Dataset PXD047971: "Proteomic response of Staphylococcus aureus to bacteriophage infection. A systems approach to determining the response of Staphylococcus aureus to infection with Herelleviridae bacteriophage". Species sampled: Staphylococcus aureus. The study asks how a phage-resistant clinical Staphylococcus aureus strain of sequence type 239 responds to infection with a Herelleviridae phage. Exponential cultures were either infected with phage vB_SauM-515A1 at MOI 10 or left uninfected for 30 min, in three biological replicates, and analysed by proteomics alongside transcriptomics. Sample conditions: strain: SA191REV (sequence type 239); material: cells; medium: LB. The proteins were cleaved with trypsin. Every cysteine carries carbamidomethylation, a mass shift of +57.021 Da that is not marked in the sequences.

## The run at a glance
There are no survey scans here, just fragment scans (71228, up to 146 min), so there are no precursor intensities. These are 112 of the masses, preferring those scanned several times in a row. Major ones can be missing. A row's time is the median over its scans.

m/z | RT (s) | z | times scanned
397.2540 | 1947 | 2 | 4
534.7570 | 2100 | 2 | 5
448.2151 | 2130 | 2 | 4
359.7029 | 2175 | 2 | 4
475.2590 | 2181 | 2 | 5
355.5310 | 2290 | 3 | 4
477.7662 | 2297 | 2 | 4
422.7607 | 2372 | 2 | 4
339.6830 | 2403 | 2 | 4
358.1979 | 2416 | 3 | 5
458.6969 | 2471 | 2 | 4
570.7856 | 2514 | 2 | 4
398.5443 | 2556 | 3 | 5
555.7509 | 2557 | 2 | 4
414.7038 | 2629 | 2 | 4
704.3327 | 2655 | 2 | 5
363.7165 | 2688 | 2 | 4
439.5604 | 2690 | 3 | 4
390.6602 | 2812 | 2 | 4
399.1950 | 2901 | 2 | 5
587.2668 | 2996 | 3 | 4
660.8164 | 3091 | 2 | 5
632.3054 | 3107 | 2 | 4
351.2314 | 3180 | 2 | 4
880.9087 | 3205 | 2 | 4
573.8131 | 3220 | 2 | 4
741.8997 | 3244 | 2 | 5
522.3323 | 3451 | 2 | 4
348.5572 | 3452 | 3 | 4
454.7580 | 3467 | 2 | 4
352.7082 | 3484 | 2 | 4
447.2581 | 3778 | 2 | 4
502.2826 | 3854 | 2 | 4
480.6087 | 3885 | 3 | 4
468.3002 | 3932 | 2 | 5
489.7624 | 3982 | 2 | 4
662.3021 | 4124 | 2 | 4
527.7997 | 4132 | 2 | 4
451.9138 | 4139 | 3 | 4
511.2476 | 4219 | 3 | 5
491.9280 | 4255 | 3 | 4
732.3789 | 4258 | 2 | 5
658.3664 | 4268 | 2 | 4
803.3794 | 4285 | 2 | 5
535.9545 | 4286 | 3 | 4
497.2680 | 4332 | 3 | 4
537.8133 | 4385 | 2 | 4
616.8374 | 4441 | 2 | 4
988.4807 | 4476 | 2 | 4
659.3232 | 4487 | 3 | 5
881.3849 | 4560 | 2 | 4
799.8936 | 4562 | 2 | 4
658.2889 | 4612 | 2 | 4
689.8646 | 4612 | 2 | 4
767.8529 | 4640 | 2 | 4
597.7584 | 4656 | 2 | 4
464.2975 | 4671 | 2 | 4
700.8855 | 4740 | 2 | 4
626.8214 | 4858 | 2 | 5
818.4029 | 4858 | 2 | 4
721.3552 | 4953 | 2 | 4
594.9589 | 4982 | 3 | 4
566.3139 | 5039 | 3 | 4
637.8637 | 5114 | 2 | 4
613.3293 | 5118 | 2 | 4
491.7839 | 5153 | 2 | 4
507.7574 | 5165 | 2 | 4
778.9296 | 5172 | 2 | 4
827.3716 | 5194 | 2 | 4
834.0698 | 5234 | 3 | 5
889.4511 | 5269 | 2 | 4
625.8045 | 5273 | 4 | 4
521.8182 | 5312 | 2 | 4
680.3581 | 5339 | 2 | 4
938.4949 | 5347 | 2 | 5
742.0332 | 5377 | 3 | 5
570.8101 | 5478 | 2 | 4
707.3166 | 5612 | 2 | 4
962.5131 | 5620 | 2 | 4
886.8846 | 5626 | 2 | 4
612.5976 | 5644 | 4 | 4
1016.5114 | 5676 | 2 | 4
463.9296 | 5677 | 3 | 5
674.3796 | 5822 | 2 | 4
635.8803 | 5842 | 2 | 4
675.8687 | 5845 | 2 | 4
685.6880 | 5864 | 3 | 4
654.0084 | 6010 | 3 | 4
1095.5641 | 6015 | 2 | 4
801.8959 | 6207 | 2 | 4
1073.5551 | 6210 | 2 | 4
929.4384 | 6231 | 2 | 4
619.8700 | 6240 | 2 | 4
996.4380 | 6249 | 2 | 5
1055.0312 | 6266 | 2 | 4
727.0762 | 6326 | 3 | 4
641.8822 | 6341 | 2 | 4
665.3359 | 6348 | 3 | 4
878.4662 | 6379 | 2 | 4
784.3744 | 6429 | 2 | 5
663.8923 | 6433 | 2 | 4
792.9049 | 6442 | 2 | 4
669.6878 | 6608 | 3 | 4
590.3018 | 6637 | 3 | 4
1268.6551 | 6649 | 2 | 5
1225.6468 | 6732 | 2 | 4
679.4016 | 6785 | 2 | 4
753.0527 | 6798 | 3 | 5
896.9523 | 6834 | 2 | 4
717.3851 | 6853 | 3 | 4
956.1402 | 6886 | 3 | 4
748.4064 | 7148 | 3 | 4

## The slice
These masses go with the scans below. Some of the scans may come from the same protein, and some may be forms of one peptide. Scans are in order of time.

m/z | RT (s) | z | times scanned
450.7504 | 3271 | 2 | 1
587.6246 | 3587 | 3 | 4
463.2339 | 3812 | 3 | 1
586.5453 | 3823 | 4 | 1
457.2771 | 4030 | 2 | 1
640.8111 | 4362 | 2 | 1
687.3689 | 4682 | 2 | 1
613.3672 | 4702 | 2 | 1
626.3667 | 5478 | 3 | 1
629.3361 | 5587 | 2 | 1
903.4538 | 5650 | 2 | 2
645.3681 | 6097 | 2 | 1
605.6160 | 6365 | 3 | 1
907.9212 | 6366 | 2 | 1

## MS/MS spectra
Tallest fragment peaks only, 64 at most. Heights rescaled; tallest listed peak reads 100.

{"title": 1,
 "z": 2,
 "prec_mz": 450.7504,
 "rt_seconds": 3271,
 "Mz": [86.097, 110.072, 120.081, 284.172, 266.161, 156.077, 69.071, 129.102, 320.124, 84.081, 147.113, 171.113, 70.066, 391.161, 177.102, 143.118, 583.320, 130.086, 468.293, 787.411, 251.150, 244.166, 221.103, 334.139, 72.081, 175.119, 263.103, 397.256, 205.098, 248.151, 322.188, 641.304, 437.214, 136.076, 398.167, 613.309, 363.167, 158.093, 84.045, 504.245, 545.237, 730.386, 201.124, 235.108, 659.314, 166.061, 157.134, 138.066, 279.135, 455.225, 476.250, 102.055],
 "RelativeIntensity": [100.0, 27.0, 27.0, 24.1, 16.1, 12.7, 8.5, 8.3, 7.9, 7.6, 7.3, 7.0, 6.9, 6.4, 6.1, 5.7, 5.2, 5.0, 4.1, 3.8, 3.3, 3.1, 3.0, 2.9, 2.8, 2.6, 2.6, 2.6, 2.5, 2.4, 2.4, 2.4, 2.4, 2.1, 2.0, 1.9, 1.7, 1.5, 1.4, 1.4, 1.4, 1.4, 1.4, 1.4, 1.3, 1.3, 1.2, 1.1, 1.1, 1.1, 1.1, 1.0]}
Putative peptide: IGFDAIHK
Probability correct: 0.99
Peak labels:
immonium K-NH3 84.081
immonium L/I 86.097
immonium H 110.072
immonium F 120.081
y1-H2O 129.102
y1-NH3 130.086
a2 143.118
y1 147.113
b2 171.113
int(GF-CO) 177.102
int(GF) 205.098
int(FD-CO) 235.108
int(IH) 251.150
int(FD) 263.103
y2-H2O 266.161
y2 284.172
int(GFD) 320.124
int(AIH) 322.188
int(FDA) 334.139
int(GFDA) 391.161
y3 397.256
int(DAIH) 437.214
y4 468.293
a5 476.250
b5 504.245
y5 583.320
y6 730.386
y7 787.411

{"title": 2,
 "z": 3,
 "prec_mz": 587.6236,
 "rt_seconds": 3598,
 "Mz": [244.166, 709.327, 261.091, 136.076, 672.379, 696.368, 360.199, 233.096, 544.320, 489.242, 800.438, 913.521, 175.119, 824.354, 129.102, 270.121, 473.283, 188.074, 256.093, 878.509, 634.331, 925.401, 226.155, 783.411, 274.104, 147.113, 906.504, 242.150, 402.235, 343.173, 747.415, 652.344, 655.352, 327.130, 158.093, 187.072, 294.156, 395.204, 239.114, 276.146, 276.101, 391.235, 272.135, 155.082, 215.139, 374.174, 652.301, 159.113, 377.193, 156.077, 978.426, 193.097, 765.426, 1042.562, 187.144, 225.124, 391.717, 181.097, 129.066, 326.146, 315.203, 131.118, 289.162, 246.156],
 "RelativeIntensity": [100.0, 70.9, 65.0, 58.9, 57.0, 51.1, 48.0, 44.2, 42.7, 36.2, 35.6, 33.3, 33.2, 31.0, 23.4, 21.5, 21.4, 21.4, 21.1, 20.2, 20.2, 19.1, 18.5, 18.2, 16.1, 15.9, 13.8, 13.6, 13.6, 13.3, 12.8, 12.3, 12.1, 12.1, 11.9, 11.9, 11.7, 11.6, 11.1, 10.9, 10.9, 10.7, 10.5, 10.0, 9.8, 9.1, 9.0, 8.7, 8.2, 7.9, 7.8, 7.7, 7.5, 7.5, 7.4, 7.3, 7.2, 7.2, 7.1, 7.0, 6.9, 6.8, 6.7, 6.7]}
Putative peptide: GVHTLGSLATDGYENAR
Probability correct: 0.99
Peak labels:
a2 129.102
immonium Y 136.076
y1-NH3 158.093
y1 175.119
y2 246.156
int(TDG-H2O) 256.093
int(TDG) 274.104
b3-H2O 276.146
b3 294.156
y3-NH3 343.173
y3 360.199
b4-H2O 377.193
b4 395.204
y4 489.242
b7-H2O 634.331
y5 652.301
b7 652.344
y6 709.327
b8-H2O 747.415
b8 765.426
y7 824.354
y8 925.401
y9-H2O 978.426

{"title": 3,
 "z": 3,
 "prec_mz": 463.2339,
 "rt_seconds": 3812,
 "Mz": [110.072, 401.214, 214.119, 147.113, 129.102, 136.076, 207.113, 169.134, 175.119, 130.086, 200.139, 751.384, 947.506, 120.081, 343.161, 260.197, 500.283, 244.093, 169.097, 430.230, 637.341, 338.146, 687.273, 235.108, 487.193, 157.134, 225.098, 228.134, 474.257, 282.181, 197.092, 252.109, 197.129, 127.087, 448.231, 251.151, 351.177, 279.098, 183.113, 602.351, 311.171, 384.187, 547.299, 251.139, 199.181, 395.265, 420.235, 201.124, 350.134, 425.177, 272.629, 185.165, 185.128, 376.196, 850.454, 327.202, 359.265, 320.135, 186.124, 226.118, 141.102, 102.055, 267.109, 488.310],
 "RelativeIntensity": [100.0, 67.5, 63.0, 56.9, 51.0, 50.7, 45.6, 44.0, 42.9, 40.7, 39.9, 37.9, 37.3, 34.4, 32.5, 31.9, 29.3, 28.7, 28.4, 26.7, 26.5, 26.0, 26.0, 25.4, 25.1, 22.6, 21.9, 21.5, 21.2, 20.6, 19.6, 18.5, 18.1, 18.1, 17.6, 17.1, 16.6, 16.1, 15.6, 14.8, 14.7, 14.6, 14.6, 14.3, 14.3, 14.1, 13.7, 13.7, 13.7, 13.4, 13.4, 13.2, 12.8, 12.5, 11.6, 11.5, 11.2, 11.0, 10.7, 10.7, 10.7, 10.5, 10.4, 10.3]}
Putative peptide: AEHSFDVNEVIK
Probability correct: 0.99
Peak labels:
immonium E 102.055
immonium H 110.072
immonium F 120.081
y1-H2O 129.102
y1-NH3 130.086
y1 147.113
y2 260.197
b3-H2O 320.135
b3 338.146
int(VNE) 343.161
int(SFD) 350.134
y3 359.265
b4 425.177
int(HSFD) 487.193
y4 488.310
y5 602.351
b6 687.273

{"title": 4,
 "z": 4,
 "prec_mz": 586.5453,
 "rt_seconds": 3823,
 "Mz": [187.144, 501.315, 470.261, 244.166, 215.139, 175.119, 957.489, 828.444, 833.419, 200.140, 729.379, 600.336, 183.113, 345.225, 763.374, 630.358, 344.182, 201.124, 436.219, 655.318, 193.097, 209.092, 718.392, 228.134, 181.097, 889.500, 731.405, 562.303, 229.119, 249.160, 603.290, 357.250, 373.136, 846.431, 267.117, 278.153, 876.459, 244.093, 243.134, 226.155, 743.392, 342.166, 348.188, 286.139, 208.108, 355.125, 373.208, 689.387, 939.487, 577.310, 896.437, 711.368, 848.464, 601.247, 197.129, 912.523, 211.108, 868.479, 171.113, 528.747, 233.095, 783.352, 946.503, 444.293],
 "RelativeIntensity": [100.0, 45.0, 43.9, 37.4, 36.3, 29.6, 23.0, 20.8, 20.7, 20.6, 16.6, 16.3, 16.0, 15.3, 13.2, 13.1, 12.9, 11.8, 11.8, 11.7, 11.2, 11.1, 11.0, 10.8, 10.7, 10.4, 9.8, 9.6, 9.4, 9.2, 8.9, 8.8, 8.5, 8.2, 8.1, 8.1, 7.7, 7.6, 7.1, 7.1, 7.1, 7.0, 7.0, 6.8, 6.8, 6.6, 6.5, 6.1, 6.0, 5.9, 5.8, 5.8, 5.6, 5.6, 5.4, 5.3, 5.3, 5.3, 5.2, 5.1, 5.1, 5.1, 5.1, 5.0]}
Putative peptide: NLQDVHPHDVATAVDTEGVAVR
Probability correct: 0.90
Peak labels:
y1 175.119
a2 200.140
b2-NH3 211.108
b2 228.134
int(DVA) 286.139
y3 345.225
y4 444.293
y5 501.315
b9^2+ 528.747
y6 630.358
b12-H2O^2+ 655.318
y7 731.405
y8 846.431

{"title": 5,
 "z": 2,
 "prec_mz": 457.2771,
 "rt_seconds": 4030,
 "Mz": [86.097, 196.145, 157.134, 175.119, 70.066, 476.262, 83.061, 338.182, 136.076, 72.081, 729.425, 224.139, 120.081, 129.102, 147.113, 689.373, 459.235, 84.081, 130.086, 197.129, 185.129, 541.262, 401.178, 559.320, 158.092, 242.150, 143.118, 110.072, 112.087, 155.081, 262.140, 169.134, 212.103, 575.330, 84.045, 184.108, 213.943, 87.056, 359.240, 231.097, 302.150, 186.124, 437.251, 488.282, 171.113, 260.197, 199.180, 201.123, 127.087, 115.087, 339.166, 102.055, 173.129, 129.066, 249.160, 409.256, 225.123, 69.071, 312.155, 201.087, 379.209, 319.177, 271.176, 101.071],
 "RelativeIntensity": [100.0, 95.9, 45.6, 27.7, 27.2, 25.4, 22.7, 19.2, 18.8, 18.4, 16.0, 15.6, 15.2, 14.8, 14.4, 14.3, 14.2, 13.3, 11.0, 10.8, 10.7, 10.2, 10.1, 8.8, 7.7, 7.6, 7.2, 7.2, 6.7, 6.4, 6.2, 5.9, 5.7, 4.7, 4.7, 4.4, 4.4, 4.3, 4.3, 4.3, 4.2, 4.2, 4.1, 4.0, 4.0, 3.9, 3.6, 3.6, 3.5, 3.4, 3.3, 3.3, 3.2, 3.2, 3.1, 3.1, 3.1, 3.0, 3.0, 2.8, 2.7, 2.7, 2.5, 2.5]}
Putative peptide: AIGLAEAIR
Probability correct: 0.99
Peak labels:
immonium E-H2O 84.045
immonium L/I 86.097
immonium E 102.055
immonium R-NH3 112.087
a2 157.134
y1-NH3 158.092
y1 175.119
b2 185.129
b3-H2O 224.139
b3 242.150
y2-NH3 271.176
y3 359.240
y4 488.282
y5 559.320
y7 729.425

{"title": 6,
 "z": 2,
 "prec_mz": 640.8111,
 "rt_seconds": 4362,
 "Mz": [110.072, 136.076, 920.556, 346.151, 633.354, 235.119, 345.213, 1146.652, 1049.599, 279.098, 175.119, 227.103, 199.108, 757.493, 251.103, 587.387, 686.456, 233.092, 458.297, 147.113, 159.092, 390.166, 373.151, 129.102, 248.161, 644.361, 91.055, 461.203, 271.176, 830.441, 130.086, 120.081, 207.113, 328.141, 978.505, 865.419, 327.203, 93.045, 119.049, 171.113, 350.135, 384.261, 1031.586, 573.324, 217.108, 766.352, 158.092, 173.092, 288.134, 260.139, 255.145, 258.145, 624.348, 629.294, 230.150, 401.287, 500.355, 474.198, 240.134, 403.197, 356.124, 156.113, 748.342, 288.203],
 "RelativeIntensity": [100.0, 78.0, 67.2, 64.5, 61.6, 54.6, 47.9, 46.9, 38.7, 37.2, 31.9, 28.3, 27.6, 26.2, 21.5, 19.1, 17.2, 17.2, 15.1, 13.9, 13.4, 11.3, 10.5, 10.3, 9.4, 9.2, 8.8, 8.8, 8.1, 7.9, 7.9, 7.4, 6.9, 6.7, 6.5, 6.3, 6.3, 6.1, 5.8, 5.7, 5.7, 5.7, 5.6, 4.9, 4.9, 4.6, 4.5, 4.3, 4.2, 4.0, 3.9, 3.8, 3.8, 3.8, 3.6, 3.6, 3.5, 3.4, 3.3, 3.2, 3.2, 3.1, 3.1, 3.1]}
Putative peptide: YDATWADLPTK
Probability correct: 0.99
Peak labels:
y1-H2O 129.102
y1-NH3 130.086
immonium Y 136.076
y1 147.113
immonium W 159.092
y2-H2O 230.150
y2 248.161
a2 251.103
b2 279.098
y3-H2O 327.203
y3 345.213
b3 350.135
int(WAD) 373.151
y4 458.297
int(DATW) 474.198
y5 573.324
y6 644.361
y7 830.441

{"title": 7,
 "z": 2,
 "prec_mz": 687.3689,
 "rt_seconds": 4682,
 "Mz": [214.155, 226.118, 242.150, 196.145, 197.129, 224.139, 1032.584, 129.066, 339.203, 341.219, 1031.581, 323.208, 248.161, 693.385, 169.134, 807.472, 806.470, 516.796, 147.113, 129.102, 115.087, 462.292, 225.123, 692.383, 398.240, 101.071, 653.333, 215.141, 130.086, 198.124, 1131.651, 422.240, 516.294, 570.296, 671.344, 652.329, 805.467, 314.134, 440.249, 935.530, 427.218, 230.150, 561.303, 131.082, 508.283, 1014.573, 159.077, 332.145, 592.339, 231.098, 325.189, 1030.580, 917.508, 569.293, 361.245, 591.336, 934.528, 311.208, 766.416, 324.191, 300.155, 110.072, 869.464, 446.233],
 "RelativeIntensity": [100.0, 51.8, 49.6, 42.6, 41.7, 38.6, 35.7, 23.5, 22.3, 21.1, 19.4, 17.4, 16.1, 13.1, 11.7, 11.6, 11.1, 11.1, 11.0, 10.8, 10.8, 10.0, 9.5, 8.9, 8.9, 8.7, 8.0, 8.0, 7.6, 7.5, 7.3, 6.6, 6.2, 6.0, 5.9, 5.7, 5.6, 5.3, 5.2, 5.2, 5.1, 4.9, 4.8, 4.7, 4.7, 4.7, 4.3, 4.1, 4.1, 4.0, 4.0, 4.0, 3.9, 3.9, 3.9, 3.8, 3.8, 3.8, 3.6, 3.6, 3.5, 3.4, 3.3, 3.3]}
Putative peptide: SAIEGIEIYGPPK
Probability correct: 0.60
Peak labels:
y1-H2O 129.102
y1-NH3 130.086
a2 131.082
y1 147.113
b2 159.077
y3-H2O 323.208
y3-NH3 324.191
y3 341.219
y4 398.240
y5 561.303

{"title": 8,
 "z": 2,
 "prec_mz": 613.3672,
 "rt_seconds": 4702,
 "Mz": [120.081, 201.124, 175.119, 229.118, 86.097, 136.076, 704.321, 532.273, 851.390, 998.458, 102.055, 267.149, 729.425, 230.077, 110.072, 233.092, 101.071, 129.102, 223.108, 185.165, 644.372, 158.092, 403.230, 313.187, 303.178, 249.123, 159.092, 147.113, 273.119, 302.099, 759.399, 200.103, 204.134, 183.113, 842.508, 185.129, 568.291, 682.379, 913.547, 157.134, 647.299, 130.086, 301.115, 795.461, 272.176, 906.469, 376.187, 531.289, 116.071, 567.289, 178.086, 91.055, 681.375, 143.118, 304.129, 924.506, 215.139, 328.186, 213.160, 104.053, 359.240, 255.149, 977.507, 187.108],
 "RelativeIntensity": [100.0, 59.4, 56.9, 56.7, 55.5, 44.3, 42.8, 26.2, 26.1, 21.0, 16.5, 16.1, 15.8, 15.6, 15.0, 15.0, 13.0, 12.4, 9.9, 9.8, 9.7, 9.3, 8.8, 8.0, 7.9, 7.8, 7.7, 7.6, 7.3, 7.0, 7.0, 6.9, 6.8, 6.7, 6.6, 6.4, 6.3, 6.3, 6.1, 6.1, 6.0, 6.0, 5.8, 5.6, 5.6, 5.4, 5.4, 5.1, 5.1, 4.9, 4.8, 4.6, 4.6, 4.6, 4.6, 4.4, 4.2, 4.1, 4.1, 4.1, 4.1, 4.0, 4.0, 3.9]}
Against scan 5, the neutral mass is about 312.18 Da heavier. Shared peaks include scan 5's y1, y3 and y7.
Putative peptide: IAQAIGLAEAIR
Probability correct: 0.99
Peak labels:
immonium L/I 86.097
immonium Q 101.071
immonium E 102.055
a2 157.134
y1-NH3 158.092
y1 175.119
b2 185.129
b3 313.187
y3 359.240
y7 729.425
y8 842.508
y9 913.547

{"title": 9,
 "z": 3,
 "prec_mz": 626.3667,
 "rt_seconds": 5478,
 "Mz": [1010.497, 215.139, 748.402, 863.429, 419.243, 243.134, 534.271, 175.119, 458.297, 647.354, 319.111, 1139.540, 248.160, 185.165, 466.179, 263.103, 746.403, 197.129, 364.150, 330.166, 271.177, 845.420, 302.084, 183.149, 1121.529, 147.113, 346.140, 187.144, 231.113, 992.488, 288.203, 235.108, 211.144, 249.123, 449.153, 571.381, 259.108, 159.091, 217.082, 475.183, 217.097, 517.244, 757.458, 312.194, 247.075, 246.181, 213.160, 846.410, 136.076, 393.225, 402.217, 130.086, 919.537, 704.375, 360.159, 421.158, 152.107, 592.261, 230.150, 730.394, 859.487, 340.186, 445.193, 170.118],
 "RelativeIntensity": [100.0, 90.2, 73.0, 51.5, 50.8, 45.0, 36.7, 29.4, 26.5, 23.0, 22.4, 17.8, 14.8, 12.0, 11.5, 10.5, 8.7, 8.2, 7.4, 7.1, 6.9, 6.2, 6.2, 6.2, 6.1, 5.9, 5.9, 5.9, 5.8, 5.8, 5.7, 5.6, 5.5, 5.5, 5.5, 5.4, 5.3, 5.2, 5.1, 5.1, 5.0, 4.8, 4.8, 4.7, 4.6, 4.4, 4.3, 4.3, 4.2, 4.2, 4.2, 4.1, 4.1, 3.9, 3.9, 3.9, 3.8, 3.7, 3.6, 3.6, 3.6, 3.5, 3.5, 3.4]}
Putative peptide: IVAIAHISNVLGTINDVK
Probability correct: 0.90
Peak labels:
y1-NH3 130.086
y1 147.113
a2 185.165
b2 213.160
y2 246.181
y7 746.403
y8 859.487
b9 919.537

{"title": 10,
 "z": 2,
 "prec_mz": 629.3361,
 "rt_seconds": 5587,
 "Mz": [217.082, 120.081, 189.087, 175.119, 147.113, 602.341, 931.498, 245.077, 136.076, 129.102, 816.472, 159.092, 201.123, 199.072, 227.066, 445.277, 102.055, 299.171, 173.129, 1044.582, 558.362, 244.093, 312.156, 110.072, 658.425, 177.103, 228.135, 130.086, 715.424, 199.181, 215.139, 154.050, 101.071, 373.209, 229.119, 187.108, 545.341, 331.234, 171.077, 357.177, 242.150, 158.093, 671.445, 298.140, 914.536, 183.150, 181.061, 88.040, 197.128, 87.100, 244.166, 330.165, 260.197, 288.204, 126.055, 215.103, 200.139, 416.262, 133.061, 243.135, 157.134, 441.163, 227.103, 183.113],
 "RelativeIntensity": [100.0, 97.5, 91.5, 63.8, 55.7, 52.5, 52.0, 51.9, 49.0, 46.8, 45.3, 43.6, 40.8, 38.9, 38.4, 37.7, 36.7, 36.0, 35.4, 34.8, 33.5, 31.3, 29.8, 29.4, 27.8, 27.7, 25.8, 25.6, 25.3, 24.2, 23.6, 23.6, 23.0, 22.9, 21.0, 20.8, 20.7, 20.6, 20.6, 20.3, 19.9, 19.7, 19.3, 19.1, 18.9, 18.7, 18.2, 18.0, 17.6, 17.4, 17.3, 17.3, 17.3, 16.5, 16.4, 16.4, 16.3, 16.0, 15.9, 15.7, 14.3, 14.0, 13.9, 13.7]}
Putative peptide: EDVDQLINALK
Probability correct: 0.99
Peak labels:
immonium D 88.040
immonium Q 101.071
a1 102.055
y1-H2O 129.102
y1-NH3 130.086
y1 147.113
a2 217.082
b2-H2O 227.066
b2 245.077
y2 260.197
int(INA) 299.171
y3 331.234
int(DQL) 357.177
b4-H2O 441.163
y4 445.277
y5 558.362
y6 671.445
y8 914.536

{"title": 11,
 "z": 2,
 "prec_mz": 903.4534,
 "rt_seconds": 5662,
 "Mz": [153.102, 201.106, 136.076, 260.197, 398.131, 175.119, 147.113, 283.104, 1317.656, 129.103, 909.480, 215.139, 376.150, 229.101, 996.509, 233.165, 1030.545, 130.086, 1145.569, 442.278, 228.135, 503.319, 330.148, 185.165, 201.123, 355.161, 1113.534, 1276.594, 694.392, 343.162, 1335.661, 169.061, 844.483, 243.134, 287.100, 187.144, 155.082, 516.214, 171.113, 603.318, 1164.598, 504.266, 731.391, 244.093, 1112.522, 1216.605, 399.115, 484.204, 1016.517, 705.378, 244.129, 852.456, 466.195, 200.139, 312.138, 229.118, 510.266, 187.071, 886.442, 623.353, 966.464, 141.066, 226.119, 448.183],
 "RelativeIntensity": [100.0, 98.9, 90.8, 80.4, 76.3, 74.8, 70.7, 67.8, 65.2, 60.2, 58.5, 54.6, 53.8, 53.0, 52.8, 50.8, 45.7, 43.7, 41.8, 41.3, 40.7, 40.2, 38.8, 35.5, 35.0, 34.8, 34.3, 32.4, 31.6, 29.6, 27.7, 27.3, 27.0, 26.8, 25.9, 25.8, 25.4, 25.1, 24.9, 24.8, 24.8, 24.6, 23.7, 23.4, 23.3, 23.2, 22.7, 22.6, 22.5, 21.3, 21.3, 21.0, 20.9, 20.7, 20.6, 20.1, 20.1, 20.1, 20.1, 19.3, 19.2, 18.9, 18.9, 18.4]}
Putative peptide: FIPMTADGELNIEDIK
Probability correct: 0.99
Peak labels:
y1-H2O 129.103
y1-NH3 130.086
y1 147.113
a2 233.165
int(ADG) 244.093
y2 260.197
int(PMT-H2O) 312.138
int(PMT) 330.148
y4 504.266
int(PMTAD) 516.214
y6 731.391
y7 844.483
y9 1030.545
y10 1145.569
y11 1216.605
y12 1317.656

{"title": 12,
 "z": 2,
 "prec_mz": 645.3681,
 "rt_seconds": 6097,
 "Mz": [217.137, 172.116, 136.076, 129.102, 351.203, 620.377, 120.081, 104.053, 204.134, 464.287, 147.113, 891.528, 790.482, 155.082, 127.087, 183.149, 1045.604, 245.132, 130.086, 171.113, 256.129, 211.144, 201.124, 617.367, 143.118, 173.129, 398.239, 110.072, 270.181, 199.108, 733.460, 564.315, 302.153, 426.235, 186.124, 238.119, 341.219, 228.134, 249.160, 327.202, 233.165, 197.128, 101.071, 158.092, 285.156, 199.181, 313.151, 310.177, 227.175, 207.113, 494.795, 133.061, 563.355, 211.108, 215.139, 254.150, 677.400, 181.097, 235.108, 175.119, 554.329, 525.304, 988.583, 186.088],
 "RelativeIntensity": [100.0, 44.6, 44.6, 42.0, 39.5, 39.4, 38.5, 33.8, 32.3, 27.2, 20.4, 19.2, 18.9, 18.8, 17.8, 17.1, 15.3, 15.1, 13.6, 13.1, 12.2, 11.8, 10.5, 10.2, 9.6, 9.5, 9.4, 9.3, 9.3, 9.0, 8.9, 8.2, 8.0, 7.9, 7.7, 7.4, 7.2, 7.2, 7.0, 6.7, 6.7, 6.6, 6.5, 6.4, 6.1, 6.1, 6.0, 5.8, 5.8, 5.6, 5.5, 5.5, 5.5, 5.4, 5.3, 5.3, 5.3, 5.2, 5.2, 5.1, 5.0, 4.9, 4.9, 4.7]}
Putative peptide: MLGPTGIGVLFGK
Probability correct: 0.99
Peak labels:
immonium M 104.053
immonium F 120.081
int(GP-CO) 127.087
y1-H2O 129.102
y1-NH3 130.086
int(LG-CO) 143.118
y1 147.113
int(GP) 155.082
int(LG) 171.113
int(PT-H2O) 181.097
y2-H2O 186.124
int(PT) 199.108
y2 204.134
a2 217.137
int(GIG) 228.134
int(GPT-H2O) 238.119
b2 245.132
int(GPT) 256.129
int(IGV) 270.181
b3 302.153
int(GPTG) 313.151
int(GIGV) 327.202
y3 351.203
int(PTGIG) 426.235
y4 464.287
y10^2+ 494.795
int(PTGIGV) 525.304
y5 563.355
y6 620.377
y7 733.460
y8 790.482
y9 891.528
y10 988.583
y11 1045.604

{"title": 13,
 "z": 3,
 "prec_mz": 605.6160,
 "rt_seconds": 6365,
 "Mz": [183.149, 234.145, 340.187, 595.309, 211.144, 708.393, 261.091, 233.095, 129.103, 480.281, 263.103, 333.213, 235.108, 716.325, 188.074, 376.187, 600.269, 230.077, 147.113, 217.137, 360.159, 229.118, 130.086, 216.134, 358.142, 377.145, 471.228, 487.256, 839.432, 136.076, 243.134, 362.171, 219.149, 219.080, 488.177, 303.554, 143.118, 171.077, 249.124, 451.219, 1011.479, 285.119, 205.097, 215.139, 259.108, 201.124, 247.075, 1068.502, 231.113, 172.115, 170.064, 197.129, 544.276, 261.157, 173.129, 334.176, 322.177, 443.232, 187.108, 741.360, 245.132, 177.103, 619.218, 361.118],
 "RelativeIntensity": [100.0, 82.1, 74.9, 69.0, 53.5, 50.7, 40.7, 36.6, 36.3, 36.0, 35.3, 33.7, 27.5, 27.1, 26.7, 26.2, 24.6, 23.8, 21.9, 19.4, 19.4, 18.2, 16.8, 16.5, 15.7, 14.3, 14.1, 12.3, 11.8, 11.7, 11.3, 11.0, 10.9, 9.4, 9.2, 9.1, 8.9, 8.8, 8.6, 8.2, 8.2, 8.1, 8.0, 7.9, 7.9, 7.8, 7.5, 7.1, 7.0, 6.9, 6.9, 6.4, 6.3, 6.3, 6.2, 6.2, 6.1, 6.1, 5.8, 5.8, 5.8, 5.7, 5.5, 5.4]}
Putative peptide: MEPIEFGGDMIDFVSK
Probability correct: 0.99
Peak labels:
y1-H2O 129.103
y1-NH3 130.086
y1 147.113
y2-H2O 216.134
int(GGD) 230.077
a2 233.095
y2 234.145
b2 261.091
int(EPI-H2O) 322.177
y3 333.213
int(FVS) 334.176
int(EPI) 340.187
b3 358.142
int(DMI) 360.159
int(GGDM) 361.118
int(DFV) 362.171
int(IDF) 376.187
int(FGGD) 377.145
a4 443.232
b4 471.228
y4 480.281
int(PIEF) 487.256
int(PIEFG) 544.276
y5 595.309
b5 600.269
y6 708.393
y7 839.432
y9 1011.479
y10 1068.502

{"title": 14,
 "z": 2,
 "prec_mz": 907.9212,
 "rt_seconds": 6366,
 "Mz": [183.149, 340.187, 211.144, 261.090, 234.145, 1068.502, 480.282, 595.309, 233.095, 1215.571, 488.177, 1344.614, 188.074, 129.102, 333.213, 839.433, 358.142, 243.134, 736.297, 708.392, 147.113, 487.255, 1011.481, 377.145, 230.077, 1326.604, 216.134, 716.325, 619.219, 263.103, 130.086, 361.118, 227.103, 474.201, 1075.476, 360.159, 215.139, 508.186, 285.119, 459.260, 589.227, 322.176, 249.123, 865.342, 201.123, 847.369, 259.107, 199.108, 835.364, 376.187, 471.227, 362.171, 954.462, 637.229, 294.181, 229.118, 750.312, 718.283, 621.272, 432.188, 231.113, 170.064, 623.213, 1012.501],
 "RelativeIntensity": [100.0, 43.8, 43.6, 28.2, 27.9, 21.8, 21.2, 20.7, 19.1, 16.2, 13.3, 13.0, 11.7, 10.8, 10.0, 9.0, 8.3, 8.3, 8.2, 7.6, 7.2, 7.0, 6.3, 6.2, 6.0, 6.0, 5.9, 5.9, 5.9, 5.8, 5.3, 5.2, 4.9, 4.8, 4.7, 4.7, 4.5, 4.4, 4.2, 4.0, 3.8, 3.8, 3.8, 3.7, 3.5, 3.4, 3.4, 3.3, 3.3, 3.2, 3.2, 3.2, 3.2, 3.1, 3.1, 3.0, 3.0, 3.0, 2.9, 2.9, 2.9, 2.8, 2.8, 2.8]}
Same neutral mass as scan 13, in a different charge state and at about the same time. Recurring here: that scan's y2, y3, y4, y5, y6, y7, y9 and y10.
Putative peptide: MEPIEFGGDMIDFVSK
Probability correct: 0.99
Peak labels:
y1-H2O 129.102
y1-NH3 130.086
y1 147.113
y2-H2O 216.134
int(GGD) 230.077
a2 233.095
y2 234.145
b2 261.090
int(EPI-H2O) 322.176
y3 333.213
int(EPI) 340.187
b3 358.142
int(DMI) 360.159
int(GGDM) 361.118
int(DFV) 362.171
int(IDF) 376.187
int(FGGD) 377.145
b4 471.227
y4 480.282
int(PIEF) 487.255
y5 595.309
y6 708.392
y7 839.433
y8 954.462
y9 1011.481
y10 1068.502
y11 1215.571
y12-H2O 1326.604
y12 1344.614

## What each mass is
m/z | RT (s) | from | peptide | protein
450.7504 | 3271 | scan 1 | IGFDAIHK | csd
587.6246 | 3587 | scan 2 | GVHTLGSLATDGYENAR | csd
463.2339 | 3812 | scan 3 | AEHSFDVNEVIK | csd
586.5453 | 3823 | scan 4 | NLQDVHPHDVATAVDTEGVAVR | csd
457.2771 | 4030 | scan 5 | AIGLAEAIR | csd
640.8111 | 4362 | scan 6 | YDATWADLPTK | csd
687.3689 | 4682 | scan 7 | SAIEGIEIYGPPK (uncertain) | csd, if the peptide is right
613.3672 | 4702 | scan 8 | IAQAIGLAEAIR | csd
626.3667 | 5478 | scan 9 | IVAIAHISNVLGTINDVK | csd
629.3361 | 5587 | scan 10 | EDVDQLINALK | a variant or close relative of csd
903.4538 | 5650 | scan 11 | FIPMTADGELNIEDIK | csd
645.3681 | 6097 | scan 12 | MLGPTGIGVLFGK | csd
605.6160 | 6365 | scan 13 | MEPIEFGGDMIDFVSK | csd
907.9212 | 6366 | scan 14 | MEPIEFGGDMIDFVSK | csd

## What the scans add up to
- Scans 1, 2, 3, 4, 5, 6, 8, 9, 10, 11, 12, 13 and 14: 12 peptides of Probable cysteine desulfurase (csd, P63518) or of its close relatives. Scan 7 may belong here too.